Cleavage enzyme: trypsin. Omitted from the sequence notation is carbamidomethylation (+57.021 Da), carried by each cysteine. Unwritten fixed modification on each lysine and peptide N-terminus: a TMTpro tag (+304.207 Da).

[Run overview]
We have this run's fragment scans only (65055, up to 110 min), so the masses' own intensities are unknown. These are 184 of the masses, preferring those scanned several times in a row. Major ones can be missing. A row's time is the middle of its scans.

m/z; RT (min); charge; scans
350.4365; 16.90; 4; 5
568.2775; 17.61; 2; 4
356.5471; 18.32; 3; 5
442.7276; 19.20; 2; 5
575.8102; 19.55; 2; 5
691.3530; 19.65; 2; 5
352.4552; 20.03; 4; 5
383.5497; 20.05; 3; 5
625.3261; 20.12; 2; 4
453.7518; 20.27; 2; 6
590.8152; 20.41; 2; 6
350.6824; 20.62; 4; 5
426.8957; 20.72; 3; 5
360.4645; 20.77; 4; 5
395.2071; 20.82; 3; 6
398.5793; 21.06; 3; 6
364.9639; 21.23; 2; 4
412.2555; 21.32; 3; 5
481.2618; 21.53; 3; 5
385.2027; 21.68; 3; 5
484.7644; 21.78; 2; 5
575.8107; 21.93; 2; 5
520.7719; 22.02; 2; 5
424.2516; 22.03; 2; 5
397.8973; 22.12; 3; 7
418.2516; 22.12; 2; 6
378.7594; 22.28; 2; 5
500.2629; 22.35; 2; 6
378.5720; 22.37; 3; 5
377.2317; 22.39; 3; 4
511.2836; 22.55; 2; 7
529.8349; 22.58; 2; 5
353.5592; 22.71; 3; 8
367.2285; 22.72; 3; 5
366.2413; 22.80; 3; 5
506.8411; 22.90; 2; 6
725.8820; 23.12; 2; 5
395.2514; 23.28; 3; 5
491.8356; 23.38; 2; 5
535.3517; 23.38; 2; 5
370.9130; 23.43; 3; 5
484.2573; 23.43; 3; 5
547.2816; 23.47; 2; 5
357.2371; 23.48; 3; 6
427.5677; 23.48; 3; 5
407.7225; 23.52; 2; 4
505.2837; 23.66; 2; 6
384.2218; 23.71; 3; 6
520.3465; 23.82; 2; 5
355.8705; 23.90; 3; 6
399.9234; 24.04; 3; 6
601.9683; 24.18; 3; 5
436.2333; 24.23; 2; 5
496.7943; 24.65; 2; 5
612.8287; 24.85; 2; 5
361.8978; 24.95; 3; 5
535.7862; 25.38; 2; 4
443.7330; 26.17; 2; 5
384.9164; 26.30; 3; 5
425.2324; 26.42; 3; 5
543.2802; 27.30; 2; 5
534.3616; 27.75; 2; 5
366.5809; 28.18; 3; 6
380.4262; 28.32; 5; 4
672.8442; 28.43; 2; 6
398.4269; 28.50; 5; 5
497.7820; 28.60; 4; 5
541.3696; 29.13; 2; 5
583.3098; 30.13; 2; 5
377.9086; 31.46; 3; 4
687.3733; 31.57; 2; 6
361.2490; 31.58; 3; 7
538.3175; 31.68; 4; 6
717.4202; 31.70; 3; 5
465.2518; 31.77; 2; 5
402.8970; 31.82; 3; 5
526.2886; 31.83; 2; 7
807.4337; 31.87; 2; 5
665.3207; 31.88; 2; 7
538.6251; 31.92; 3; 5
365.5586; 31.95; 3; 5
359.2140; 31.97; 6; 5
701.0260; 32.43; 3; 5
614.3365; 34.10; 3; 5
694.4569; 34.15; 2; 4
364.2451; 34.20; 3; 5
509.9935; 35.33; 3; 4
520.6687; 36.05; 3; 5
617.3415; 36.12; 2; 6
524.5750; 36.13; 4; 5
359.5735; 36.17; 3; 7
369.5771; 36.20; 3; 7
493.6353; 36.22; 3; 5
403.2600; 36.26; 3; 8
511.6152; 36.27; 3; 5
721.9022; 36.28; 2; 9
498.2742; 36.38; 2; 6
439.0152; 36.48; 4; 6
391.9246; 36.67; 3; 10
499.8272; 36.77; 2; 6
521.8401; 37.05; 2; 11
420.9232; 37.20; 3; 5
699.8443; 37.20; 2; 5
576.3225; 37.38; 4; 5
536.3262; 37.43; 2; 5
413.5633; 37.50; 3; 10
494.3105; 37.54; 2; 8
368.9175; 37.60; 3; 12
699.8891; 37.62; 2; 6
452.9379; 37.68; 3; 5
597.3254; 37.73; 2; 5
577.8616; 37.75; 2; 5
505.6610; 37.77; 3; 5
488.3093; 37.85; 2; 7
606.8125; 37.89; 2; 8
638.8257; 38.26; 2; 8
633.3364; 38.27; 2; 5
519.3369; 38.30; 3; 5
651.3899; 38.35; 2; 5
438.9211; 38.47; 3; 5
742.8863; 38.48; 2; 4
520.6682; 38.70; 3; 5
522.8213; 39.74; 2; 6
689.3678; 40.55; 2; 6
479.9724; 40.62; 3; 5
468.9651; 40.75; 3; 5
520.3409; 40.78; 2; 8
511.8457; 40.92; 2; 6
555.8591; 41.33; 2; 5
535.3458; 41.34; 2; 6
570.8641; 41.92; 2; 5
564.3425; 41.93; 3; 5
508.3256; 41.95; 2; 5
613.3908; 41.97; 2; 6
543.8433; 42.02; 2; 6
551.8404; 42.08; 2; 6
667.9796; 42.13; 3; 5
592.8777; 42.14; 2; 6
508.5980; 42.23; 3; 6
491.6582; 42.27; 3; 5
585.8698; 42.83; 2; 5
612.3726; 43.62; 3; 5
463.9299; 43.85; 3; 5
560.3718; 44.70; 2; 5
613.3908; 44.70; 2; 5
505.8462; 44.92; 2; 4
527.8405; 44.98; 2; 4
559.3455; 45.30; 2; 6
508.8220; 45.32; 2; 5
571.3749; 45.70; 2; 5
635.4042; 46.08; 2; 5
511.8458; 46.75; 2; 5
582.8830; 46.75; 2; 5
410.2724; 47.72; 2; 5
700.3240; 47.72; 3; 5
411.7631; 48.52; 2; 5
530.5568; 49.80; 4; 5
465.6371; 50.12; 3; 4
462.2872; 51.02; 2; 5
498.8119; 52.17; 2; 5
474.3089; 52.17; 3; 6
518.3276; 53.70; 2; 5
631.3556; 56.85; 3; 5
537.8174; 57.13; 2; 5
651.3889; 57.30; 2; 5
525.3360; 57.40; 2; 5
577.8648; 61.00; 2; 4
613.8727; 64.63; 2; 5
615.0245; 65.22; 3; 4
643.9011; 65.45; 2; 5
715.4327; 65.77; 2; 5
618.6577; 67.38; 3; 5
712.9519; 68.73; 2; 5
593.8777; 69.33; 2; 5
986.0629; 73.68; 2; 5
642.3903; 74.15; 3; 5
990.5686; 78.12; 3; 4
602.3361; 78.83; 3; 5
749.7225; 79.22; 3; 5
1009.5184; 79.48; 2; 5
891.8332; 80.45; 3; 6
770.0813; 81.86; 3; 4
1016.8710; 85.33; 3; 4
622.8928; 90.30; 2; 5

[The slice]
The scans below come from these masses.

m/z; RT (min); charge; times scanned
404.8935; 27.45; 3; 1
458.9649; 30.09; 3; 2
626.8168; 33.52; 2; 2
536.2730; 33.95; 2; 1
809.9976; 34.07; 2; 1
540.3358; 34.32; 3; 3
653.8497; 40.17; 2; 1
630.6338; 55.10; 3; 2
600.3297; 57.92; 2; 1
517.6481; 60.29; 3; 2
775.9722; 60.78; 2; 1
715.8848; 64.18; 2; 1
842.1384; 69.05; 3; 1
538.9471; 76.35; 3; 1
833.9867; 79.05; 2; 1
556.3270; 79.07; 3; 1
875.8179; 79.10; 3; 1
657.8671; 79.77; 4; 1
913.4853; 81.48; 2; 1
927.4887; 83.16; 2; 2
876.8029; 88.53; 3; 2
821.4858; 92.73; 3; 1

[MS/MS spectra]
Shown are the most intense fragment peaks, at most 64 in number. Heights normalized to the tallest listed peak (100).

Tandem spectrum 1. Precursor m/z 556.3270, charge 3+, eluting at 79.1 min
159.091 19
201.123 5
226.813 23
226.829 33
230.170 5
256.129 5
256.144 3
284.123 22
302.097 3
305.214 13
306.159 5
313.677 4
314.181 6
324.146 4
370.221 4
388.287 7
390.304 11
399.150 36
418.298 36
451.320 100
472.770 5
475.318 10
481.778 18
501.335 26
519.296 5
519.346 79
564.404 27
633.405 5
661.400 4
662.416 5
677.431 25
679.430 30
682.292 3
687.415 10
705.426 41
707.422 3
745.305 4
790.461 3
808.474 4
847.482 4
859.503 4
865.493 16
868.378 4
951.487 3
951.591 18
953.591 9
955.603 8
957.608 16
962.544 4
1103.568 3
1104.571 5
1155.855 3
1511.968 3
Shortlist:
- LTWPGEDLK [0.99]
What each peak is: imm W (159.091); PGE internal (284.123); GED internal (302.097); whole tag (305.214); a1 (390.304); PGED internal (399.150); b1 (418.298); y1 (451.320); y6-H2O^2+ (472.770); y6^2+ (481.778); b2-H2O (501.335); b2 (519.346); y2 (564.404); a3 (677.431); y3 (679.430); b3-H2O (687.415); b3 (705.426); y4-H2O (790.461); y4 (808.474); y5-H2O (847.482); b5 (859.503); y5 (865.493); y6 (962.544); b7 (1103.568)

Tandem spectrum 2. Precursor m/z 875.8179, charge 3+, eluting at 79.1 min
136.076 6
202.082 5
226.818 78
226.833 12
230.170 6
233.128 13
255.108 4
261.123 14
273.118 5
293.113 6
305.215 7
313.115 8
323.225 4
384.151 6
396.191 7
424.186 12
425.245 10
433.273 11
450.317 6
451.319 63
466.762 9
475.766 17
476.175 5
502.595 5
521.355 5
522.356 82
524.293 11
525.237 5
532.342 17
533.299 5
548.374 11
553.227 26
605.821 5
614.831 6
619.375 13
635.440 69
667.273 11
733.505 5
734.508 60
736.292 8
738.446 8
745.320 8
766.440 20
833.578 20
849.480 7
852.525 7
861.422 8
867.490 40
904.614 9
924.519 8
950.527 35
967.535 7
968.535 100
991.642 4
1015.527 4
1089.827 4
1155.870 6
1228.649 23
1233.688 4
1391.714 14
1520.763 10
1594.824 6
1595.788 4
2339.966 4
Shortlist:
- QVSFTTPYYENSAVVIAK [0.99]
What each peak is: imm Y (136.076); NS internal (202.082); PY-CO internal (233.128); NSA-H2O internal (255.108); PY internal (261.123); NSA internal (273.118); YE internal (293.113); whole tag (305.215); PYY internal (424.186); b1 (433.273); y1 (451.319); y2 (522.356); TPYY internal (525.237); b2 (532.342); PYYE internal (553.227); b3 (619.375); y3 (635.440); PYYEN internal (667.273); y4 (734.508); a4 (738.446); b4 (766.440); y5 (833.578); b5-H2O (849.480); b5 (867.490); y6 (904.614); b6-H2O (950.527); b6 (968.535); y7 (991.642); b8 (1228.649); b9 (1391.714); b10 (1520.763)

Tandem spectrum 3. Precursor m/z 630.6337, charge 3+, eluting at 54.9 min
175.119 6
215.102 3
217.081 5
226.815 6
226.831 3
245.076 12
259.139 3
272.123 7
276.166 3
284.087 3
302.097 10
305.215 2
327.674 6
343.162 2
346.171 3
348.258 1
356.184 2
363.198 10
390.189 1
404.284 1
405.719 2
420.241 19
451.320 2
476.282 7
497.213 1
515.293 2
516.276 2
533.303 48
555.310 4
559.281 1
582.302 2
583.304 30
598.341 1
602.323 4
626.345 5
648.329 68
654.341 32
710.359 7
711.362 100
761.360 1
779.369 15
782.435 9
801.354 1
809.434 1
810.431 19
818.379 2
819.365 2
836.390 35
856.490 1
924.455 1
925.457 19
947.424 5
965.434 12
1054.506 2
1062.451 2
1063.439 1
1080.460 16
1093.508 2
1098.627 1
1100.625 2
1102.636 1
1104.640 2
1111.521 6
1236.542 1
Shortlist:
- DYAGVDEGMN[Deamidated]GLSTR [0.99]
What each peak is: y1 (175.119); VD internal (215.102); DE-CO internal (217.081); DE internal (245.076); y2-NH3 (259.139); GVD internal (272.123); y2 (276.166); DEG-H2O internal (284.087); DEG internal (302.097); whole tag (305.215); AGVD internal (343.162); y3-NH3 (346.171); y3 (363.198); y7^2+ (390.189); b1 (420.241); y4 (476.282); y5-H2O (515.293); y5-NH3 (516.276); y5 (533.303); a2 (555.310); b2 (583.304); a3 (626.345); y6 (648.329); b3 (654.341); b4 (711.362); y7-H2O (761.360); y7 (779.369); a5 (782.435); b5 (810.431); y8-H2O (818.379); y8-NH3 (819.365); y8 (836.390); b6 (925.457); y9-H2O (947.424); y9 (965.434); b7 (1054.506); y10-H2O (1062.451); y10-NH3 (1063.439); y10 (1080.460); b8-H2O (1093.508); b8 (1111.521); y12 (1236.542)

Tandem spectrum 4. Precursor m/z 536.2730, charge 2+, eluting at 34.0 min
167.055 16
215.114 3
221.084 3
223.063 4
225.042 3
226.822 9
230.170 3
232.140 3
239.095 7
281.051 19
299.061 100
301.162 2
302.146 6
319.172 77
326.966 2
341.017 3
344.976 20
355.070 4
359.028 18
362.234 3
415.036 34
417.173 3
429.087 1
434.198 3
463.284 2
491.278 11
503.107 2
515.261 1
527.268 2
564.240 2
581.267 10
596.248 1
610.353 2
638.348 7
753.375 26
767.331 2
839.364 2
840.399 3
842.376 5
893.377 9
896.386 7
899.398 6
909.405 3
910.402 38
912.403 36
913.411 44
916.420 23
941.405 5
Shortlist:
- GEFDSGR [0.99]
What each peak is: y2-NH3 (215.114); y2 (232.140); y3-H2O (301.162); y3-NH3 (302.146); y3 (319.172); b1 (362.234); y4-NH3 (417.173); y4 (434.198); a2 (463.284); b2 (491.278); precursor-H2O^2+ (527.268); y5-NH3 (564.240); y5 (581.267); a3 (610.353); b3 (638.348); b4 (753.375); b5 (840.399)

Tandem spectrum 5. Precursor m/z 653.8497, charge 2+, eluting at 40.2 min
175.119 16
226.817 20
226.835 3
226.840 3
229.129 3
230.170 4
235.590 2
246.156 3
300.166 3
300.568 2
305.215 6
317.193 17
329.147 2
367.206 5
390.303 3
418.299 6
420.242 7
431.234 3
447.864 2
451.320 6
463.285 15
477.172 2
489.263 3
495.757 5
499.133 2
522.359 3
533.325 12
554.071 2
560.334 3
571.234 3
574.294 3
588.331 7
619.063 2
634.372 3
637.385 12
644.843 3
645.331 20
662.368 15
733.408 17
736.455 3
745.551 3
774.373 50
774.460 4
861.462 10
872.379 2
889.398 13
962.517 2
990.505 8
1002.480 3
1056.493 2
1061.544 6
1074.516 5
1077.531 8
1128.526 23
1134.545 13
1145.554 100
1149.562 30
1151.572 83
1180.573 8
Shortlist:
- LDEAQEAAR [0.99]
What each peak is: y1 (175.119); y2-NH3 (229.129); y2 (246.156); y3-NH3 (300.166); whole tag (305.215); y3 (317.193); EAQ internal (329.147); a1 (390.303); b1 (418.299); b2 (533.325); y5 (574.294); a3 (634.372); precursor-H2O^2+ (644.843); y6 (645.331); b3 (662.368); b4 (733.408); y7 (774.373); b5 (861.462); y8-NH3 (872.379); y8 (889.398); b6 (990.505); b7 (1061.544)

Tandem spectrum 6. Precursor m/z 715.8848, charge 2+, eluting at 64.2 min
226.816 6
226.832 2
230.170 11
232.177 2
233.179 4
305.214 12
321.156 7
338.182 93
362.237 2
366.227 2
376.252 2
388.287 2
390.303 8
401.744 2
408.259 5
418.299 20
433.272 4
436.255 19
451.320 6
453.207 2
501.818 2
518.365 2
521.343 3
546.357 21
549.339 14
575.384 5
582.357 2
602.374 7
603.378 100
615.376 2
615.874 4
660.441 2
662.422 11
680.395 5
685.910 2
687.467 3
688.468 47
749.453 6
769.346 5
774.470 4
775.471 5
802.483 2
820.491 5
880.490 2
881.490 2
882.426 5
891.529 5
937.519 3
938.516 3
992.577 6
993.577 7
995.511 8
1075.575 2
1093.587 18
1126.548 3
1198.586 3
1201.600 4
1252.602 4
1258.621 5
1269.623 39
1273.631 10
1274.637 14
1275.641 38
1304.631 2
Shortlist:
- MIISAASDYR [0.99]
What each peak is: whole tag (305.214); y2-NH3 (321.156); y2 (338.182); a1 (408.259); b1 (436.255); y3 (453.207); a2 (521.343); b2 (549.339); b3 (662.422); b4 (749.453); y7 (769.346); b5-H2O (802.483); b5 (820.491); y8 (882.426); b6 (891.529); y9 (995.511); b8-H2O (1075.575); b8 (1093.587)

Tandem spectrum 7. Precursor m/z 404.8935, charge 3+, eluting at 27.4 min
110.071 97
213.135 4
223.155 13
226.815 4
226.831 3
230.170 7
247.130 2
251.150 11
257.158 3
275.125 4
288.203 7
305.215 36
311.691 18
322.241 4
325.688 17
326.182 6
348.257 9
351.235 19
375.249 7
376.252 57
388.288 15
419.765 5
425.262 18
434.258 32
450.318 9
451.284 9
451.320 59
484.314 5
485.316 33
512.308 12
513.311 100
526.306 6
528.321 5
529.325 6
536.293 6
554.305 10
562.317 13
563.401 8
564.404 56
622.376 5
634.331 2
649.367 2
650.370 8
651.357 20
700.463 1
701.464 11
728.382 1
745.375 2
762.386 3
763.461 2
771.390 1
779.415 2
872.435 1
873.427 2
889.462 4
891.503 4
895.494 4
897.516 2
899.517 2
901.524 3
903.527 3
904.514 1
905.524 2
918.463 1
Shortlist:
- EQPEHLR [0.99]
What each peak is: imm H (110.071); y3^2+ (213.135); y2 (288.203); whole tag (305.215); y5^2+ (326.182); y3 (425.262); b1 (434.258); y4-H2O (536.293); y4 (554.305); b2 (562.317); y5-NH3 (634.331); y5 (651.357); y6-NH3 (762.386); b4-NH3 (771.390); y6 (779.415)

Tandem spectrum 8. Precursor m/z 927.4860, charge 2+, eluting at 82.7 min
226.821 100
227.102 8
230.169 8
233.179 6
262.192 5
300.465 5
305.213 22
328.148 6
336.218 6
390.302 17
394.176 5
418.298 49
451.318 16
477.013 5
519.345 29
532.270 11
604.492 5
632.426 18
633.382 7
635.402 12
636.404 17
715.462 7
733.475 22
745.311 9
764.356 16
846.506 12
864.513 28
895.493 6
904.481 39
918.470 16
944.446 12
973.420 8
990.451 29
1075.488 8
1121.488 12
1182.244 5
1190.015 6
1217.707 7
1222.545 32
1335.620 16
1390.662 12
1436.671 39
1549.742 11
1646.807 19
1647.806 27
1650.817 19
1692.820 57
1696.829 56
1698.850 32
Shortlist:
- LTLTMPETMS[Formyl]IER [0.80]
What each peak is: whole tag (305.213); PET internal (328.148); a1 (390.302); b1 (418.298); b2 (519.345); y4 (532.270); b3 (632.426); b4-H2O (715.462); b4 (733.475); y6 (764.356); b5-H2O (846.506); b5 (864.513); precursor-H2O^2+ (918.470); y8-NH3 (973.420); y8 (990.451); y9 (1121.488); y10 (1222.545); y11 (1335.620); y12 (1436.671)

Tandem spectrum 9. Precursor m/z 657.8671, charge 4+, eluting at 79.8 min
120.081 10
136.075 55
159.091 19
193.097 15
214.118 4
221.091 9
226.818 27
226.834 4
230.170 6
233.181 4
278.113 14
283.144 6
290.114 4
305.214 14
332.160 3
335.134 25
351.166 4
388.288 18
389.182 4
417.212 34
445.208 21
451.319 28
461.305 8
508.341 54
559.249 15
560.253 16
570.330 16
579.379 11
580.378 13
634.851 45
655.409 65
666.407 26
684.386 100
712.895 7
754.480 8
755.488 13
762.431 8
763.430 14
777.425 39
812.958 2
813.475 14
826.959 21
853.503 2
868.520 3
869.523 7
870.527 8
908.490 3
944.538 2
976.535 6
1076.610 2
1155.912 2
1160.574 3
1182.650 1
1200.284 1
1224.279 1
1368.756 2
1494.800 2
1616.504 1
Shortlist:
- TKEGDEVWVYFSQK [0.99]
What each peak is: imm F (120.081); imm Y (136.075); imm W (159.091); whole tag (305.214); y1 (451.319); b5^2+ (570.330); y2 (579.379); b6^2+ (634.851); y3 (666.407); b7^2+ (684.386); b8^2+ (777.425); y4 (813.475); b9^2+ (826.959); b10^2+ (908.490); y5 (976.535)

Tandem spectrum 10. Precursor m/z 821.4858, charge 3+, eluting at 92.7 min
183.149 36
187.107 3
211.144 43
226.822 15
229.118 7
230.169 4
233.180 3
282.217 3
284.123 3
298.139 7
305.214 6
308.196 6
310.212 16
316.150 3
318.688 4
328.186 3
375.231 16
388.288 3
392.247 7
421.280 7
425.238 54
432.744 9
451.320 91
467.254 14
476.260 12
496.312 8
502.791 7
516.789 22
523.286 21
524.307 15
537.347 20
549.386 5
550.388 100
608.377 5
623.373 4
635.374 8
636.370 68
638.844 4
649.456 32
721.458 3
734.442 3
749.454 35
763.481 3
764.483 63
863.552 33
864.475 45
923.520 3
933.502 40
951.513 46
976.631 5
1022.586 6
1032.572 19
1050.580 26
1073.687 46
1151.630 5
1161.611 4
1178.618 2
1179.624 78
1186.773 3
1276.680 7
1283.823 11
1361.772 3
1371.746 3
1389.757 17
Shortlist:
- SMLLDSVEPLPLVDVVK [0.99]
What each peak is: PL-CO internal (183.149); SV internal (187.107); PL internal (211.144); LD internal (229.118); LDS-H2O internal (298.139); whole tag (305.214); PLP internal (308.196); PLV internal (310.212); LDS internal (316.150); LVD internal (328.186); b1 (392.247); PLPL internal (421.280); PLVD internal (425.238); y1 (451.320); b2 (523.286); PLVDV internal (524.307); y7^2+ (537.347); y2 (550.388); a3 (608.377); PLVDVV internal (623.373); PLPLVD internal (635.374); b3 (636.370); y3 (649.456); a4 (721.458); b4 (749.454); y4 (764.483); y5 (863.552); b5 (864.475); a6 (923.520); b6-H2O (933.502); b6 (951.513); y6 (976.631); a7 (1022.586); b7-H2O (1032.572); b7 (1050.580); y7 (1073.687); a8 (1151.630); b8-H2O (1161.611); b8 (1179.624); y8 (1186.773); b9 (1276.680); y9 (1283.823); a10 (1361.772); b10-H2O (1371.746); b10 (1389.757)

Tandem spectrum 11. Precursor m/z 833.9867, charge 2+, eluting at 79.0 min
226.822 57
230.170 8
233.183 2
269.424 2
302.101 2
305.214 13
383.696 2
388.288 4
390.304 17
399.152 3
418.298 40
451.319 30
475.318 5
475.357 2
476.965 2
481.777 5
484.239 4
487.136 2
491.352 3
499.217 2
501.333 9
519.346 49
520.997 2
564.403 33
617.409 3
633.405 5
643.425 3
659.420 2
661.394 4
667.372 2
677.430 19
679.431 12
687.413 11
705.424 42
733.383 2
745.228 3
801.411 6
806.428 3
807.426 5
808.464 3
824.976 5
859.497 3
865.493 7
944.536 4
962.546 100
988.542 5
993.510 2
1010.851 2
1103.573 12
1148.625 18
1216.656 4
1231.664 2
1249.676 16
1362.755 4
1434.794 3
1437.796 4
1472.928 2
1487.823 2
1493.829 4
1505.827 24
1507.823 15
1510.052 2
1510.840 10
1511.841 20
Same neutral mass as scan 1, in a different charge state and at about the same time. Shared peaks include scan 1's b5, b7, y1, y2, y3, y5, y6 and y6^2+.
Shortlist:
- LTWPGEDLK [0.99]
What each peak is: whole tag (305.214); a1 (390.304); PGED internal (399.152); b1 (418.298); y1 (451.319); y6^2+ (481.777); a2 (491.352); b2-H2O (501.333); b2 (519.346); y2 (564.403); a3 (677.430); y3 (679.431); b3-H2O (687.413); b3 (705.424); precursor-H2O^2+ (824.976); b5 (859.497); y5 (865.493); y6-H2O (944.536); y6 (962.546); b6 (988.542); b7 (1103.573); y7 (1148.625); b8 (1216.656); y8-H2O (1231.664); y8 (1249.676)

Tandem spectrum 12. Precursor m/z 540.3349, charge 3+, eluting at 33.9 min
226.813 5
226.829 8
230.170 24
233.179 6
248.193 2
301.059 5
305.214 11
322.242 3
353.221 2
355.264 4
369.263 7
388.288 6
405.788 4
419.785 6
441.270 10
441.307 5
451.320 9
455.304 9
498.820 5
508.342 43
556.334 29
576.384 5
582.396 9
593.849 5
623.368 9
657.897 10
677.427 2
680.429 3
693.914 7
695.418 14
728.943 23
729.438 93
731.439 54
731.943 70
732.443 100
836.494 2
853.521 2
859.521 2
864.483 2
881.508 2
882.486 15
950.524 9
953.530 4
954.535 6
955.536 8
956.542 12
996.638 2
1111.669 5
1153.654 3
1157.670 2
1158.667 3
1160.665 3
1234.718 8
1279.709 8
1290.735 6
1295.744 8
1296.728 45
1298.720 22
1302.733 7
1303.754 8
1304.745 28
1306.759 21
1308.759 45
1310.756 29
Shortlist:
- KTASN[Deamidated]GK [0.99]
What each peak is: whole tag (305.214); b1^2+ (369.263); b2^2+ (419.785); y1 (451.320); b3^2+ (455.304); b4^2+ (498.820); y2 (508.342); b5^2+ (556.334); y3 (623.368); y6 (882.486); b4 (996.638); b5 (1111.669)

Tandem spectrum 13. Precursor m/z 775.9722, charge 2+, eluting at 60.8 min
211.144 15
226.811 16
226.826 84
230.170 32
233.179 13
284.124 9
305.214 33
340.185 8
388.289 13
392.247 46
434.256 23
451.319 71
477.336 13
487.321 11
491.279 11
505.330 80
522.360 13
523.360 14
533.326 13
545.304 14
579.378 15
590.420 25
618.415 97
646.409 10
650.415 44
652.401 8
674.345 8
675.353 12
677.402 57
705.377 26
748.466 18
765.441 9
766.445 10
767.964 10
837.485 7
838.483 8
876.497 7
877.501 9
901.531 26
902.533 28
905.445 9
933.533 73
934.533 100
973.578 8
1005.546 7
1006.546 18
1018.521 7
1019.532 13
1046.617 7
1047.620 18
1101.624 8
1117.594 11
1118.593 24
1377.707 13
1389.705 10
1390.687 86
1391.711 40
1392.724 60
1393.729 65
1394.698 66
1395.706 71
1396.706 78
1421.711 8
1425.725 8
Shortlist:
- SLLPADAQK [0.99]
What each peak is: PAD internal (284.124); whole tag (305.214); b1 (392.247); y1 (451.319); a2 (477.336); b2-H2O (487.321); b2 (505.330); y2 (579.378); a3 (590.420); b3 (618.415); y3 (650.415); y4 (765.441); b6 (901.531); b6 isotope (902.533); y6 (933.533); y7 (1046.617)
Likely interfering peptide: EVLTEELQER, charge 2, m/z 775.42; its peaks: b2 (533.326); y4 (545.304); b3 (646.409); y5 (674.345); b5 (876.497); b6 (1005.546)

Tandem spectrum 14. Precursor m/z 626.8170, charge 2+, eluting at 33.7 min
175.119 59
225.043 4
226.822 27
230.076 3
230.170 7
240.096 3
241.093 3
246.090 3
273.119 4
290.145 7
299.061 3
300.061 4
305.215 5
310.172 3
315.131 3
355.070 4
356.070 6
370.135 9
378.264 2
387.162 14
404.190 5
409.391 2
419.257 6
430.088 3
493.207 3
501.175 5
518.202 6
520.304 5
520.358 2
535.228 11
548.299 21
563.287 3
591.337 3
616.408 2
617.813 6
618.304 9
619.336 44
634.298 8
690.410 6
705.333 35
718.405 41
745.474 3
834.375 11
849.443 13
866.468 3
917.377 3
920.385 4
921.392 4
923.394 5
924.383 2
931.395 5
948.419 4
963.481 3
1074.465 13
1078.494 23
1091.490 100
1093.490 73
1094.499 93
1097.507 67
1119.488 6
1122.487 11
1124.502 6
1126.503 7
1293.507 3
Shortlist:
- NEAVMNDR [0.99]
What each peak is: y1 (175.119); y2-NH3 (273.119); y2 (290.145); whole tag (305.215); y3-NH3 (387.162); y3 (404.190); b1 (419.257); y4-NH3 (518.202); a2 (520.304); y4 (535.228); b2 (548.299); a3 (591.337); precursor-H2O^2+ (617.813); precursor-NH3^2+ (618.304); b3 (619.336); y5 (634.298); a4 (690.410); y6 (705.333); b4 (718.405); y7 (834.375); b5 (849.443); b6 (963.481)

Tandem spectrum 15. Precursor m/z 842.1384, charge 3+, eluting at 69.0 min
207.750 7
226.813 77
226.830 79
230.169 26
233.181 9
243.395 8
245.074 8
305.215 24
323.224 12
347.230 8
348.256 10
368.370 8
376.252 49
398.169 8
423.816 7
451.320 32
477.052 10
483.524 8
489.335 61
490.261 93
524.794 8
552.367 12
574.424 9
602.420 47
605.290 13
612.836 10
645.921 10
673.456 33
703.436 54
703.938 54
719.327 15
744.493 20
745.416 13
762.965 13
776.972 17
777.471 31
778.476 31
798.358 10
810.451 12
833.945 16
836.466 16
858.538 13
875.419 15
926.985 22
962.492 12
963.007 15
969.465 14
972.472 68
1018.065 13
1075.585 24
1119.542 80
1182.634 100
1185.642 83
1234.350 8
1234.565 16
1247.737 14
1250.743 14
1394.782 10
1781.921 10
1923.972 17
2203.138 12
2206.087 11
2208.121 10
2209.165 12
Shortlist:
- ALIAANKDFPGVNDSVER [0.99]
What each peak is: whole tag (305.215); a1 (348.256); b1 (376.252); b2 (489.335); y4 (490.261); a3 (574.424); b3 (602.420); y5 (605.290); b7^2+ (645.921); b4 (673.456); b8^2+ (703.436); b8^2+ isotope (703.938); y6 (719.327); b5 (744.493); b9^2+ (776.972); b9^2+ isotope (777.471); y12^2+ (833.945); precursor-NH3^3+ (836.466); b6 (858.538); y8 (875.419); y9 (972.472); b14^2+ (1018.065); y10 (1119.542); y11 (1234.565)

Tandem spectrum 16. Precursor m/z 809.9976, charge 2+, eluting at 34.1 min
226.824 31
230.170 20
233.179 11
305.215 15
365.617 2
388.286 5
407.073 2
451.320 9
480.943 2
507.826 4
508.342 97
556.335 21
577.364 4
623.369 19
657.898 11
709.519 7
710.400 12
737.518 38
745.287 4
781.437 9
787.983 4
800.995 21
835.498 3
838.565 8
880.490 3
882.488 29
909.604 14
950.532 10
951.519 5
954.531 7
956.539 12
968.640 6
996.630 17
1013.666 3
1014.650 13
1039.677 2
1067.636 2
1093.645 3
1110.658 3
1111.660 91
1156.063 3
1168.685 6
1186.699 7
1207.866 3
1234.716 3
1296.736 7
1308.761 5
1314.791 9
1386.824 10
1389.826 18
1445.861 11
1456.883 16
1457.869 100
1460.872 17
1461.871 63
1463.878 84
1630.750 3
Same neutral mass as scan 12, at another charge and at about the same time. Shared peaks include that scan's b4, b5, b5^2+, y1, y2, y3 and y6.
Shortlist:
- KTASN[Deamidated]GK [0.99]
What each peak is: whole tag (305.215); y1 (451.320); y2 (508.342); b5^2+ (556.335); y3 (623.369); a1 (709.519); y4 (710.400); b1 (737.518); y5 (781.437); precursor-H2O^2+ (800.995); b2 (838.565); y6 (882.488); b3 (909.604); a4 (968.640); b4 (996.630); b5-H2O (1093.645); b5 (1111.660); b6 (1168.685)

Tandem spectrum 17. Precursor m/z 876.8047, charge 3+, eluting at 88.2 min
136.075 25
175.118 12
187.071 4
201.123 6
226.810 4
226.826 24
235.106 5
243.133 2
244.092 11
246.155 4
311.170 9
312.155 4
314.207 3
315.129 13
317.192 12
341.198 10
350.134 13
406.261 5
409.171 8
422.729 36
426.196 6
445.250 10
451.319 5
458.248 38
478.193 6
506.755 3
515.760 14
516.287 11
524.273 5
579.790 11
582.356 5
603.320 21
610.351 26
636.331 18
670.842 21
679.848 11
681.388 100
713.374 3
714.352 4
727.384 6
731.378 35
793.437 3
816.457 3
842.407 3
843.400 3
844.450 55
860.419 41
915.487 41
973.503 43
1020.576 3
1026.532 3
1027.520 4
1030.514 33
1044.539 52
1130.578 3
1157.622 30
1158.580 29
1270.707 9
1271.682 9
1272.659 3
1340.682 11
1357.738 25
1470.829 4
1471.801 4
Shortlist:
- TGFAYADQISLLALEQSAQAAR [0.99]
What each peak is: imm Y (136.075); y1 (175.118); AD internal (187.071); IS internal (201.123); AY internal (235.106); LE internal (243.133); DQ internal (244.092); y2 (246.155); ISL internal (314.207); ADQ internal (315.129); y3 (317.192); YAD internal (350.134); b1 (406.261); y4 (445.250); YADQ internal (478.193); y5 (516.287); a3 (582.356); y6 (603.320); b3 (610.351); b4 (681.388); y7-NH3 (714.352); y7 (731.378); a5 (816.457); y8-H2O (842.407); y8-NH3 (843.400); b5 (844.450); y8 (860.419); b6 (915.487); y9 (973.503); y10-H2O (1026.532); y10-NH3 (1027.520); b7 (1030.514); y10 (1044.539); a8 (1130.578); y11 (1157.622); b8 (1158.580); y12 (1270.707); b10-H2O (1340.682); y13 (1357.738); y14 (1470.829)

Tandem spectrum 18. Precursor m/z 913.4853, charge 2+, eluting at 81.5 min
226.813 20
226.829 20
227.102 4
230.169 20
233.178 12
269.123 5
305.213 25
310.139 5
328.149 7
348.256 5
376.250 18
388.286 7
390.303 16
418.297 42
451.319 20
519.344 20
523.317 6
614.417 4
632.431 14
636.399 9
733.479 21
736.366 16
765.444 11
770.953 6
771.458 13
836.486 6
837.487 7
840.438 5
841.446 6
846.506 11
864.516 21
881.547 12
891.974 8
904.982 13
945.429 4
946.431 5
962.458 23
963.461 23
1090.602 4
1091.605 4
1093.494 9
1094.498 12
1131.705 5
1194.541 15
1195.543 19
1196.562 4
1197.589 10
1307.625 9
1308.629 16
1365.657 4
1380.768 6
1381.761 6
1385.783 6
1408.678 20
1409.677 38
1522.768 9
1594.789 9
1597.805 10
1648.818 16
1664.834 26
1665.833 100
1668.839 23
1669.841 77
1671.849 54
Shortlist:
- LTLTMPETMSIER [0.99]
What each peak is: whole tag (305.213); PET-H2O internal (310.139); PET internal (328.149); a1 (390.303); b1 (418.297); b2 (519.344); b3-H2O (614.417); b3 (632.431); b4 (733.479); y6 (736.366); b5-H2O (846.506); b5 (864.516); precursor-NH3^2+ (904.982); y8-NH3 (945.429); y8 (962.458); y8 isotope (963.461); b7 (1090.602); b7 isotope (1091.605); y9 (1093.494); y9 isotope (1094.498); y10 (1194.541); y10 isotope (1195.543); y11 (1307.625); y12 (1408.678)
Likely interfering peptide: AFLEAMNDPAKVEEMK, charge 3, m/z 912.50; its peaks: y1 (451.319); b2 (523.317); b3 (636.399); b4 (765.444); b5 (836.486); y4 (840.438)

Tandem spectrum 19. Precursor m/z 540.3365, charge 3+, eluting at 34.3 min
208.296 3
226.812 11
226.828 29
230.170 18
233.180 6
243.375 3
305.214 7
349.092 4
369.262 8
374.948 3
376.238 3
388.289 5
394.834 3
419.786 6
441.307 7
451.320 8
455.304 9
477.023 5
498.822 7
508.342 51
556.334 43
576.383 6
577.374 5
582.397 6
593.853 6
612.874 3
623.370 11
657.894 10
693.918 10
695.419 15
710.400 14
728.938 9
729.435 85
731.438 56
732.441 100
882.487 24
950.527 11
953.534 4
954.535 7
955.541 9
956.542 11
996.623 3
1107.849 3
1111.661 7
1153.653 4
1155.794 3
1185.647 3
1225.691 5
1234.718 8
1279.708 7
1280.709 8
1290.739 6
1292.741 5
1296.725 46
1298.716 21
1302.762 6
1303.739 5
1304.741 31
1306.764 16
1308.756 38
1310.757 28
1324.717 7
The same precursor as scan 12 and at about the same time. Recurring here: that scan's b3^2+, b4^2+, b5, b5^2+, y1, y2, y3 and y6.
Shortlist:
- KTASN[Deamidated]GK [0.99]
What each peak is: whole tag (305.214); b1^2+ (369.262); b2^2+ (419.786); y1 (451.320); b3^2+ (455.304); b4^2+ (498.822); y2 (508.342); b5^2+ (556.334); y3 (623.370); y4 (710.400); y6 (882.487); b5 (1111.661)

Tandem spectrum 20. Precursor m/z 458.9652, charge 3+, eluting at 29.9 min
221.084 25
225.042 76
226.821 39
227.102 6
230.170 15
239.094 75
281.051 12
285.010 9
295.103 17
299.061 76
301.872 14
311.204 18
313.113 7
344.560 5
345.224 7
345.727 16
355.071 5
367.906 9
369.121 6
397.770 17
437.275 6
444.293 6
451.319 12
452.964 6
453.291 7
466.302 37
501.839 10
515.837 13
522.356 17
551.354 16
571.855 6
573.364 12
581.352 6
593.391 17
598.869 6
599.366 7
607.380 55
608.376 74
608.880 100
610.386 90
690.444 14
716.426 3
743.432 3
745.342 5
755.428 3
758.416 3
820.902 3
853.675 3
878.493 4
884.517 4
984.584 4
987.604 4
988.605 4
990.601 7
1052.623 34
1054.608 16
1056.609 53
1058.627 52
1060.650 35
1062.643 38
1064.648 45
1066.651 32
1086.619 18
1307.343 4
Shortlist:
- GKHVAVR [0.90]
What each peak is: y3 (345.224); b2^2+ (397.770); y4 (444.293); precursor-H2O^3+ (452.964); precursor-NH3^3+ (453.291); b3^2+ (466.302); b4^2+ (515.837); b5^2+ (551.354); y5 (581.352)

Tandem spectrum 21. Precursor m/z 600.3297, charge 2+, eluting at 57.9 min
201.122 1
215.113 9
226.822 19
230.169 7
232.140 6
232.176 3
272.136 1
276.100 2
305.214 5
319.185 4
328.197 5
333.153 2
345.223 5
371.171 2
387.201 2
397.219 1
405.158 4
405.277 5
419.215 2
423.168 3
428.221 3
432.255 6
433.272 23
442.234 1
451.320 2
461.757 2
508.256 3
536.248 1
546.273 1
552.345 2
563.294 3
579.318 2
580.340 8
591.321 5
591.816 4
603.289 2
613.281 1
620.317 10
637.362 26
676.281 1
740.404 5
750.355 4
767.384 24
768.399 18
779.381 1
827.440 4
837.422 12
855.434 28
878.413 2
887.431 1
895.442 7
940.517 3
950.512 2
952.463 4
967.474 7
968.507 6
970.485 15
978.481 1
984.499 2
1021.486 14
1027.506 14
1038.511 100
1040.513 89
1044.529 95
Shortlist:
- QFGMSIGR [0.99]
What each peak is: y2-NH3 (215.113); y2 (232.140); GMS internal (276.100); whole tag (305.214); y3-NH3 (328.197); y3 (345.223); a1 (405.277); FGMS internal (423.168); y4 (432.255); b1 (433.272); y5-NH3 (546.273); a2 (552.345); y5 (563.294); b2 (580.340); precursor-H2O^2+ (591.321); precursor-NH3^2+ (591.816); y6-NH3 (603.289); y6 (620.317); b3 (637.362); a4 (740.404); y7-NH3 (750.355); y7 (767.384); b4 (768.399); a5 (827.440); b5-H2O (837.422); b5 (855.434); b6-H2O (950.512)

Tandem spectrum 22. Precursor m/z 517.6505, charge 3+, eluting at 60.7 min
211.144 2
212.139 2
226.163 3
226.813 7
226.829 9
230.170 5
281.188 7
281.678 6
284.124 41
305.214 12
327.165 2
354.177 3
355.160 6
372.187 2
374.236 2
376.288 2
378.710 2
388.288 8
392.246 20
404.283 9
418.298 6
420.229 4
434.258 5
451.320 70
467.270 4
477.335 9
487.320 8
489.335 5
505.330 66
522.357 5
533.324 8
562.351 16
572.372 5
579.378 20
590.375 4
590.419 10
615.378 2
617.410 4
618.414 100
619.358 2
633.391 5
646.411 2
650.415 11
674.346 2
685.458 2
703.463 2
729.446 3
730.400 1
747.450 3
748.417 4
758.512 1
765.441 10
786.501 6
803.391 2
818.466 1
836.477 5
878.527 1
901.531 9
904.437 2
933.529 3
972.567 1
Same neutral mass as scan 13, in a different charge state and at about the same time. The peaks in common include that scan's b2, b3, b6, y1, y2, y3, y4 and y6.
Shortlist:
- SLLPADAQK [0.99]
What each peak is: LP internal (211.144); y1^2+ (226.163); y2-NH3^2+ (281.678); PAD internal (284.124); whole tag (305.214); PADA internal (355.160); b1 (392.246); y1 (451.320); y6^2+ (467.270); a2 (477.335); b2-H2O (487.320); b2 (505.330); y2-NH3 (562.351); y2 (579.378); a3 (590.419); b3 (618.414); y3-NH3 (633.391); y3 (650.415); y4-NH3 (748.417); a5 (758.512); y4 (765.441); b5 (786.501); y5-H2O (818.466); y5 (836.477); b6 (901.531); y6 (933.529); b7 (972.567)

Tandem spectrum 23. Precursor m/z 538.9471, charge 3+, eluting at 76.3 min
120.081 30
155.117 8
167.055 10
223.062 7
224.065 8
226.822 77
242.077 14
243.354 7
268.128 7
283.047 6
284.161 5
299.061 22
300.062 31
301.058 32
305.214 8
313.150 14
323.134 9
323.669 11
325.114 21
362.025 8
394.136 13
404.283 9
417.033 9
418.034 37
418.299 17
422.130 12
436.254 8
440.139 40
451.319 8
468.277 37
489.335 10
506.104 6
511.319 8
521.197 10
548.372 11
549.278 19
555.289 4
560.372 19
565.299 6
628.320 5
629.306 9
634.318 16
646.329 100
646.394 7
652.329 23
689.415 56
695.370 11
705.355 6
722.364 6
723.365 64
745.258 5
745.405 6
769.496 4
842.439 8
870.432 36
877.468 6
Shortlist:
- MESAFVPSTWR [0.99]
What each peak is: imm F (120.081); VPS internal (284.161); whole tag (305.214); y5^2+ (323.669); b1 (436.254); y4 (549.278); b2 (565.299); y5-H2O (628.320); y5-NH3 (629.306); b3-H2O (634.318); y5 (646.329); b3 (652.329); a4 (695.370); b4-H2O (705.355); b4 (723.365); y6 (745.405); a5 (842.439); b5 (870.432)

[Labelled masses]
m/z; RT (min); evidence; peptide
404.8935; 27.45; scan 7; EQPEHLR
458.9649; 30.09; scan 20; GKHVAVR
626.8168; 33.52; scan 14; NEAVMNDR
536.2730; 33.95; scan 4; GEFDSGR
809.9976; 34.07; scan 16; KTASN[Deamidated]GK
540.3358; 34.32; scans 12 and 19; KTASN[Deamidated]GK
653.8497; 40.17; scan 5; LDEAQEAAR
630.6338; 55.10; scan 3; DYAGVDEGMN[Deamidated]GLSTR
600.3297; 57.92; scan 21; QFGMSIGR
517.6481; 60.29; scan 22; SLLPADAQK
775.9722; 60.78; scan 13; SLLPADAQK
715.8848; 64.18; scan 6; MIISAASDYR
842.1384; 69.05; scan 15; ALIAANKDFPGVNDSVER
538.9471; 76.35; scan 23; MESAFVPSTWR
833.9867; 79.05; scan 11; LTWPGEDLK
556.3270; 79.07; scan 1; LTWPGEDLK
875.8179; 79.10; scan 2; QVSFTTPYYENSAVVIAK
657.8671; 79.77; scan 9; TKEGDEVWVYFSQK
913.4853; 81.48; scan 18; LTLTMPETMSIER
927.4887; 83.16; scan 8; LTLTMPETMS[Formyl]IER (uncertain)
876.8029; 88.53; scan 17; TGFAYADQISLLALEQSAQAAR
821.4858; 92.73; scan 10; SMLLDSVEPLPLVDVVK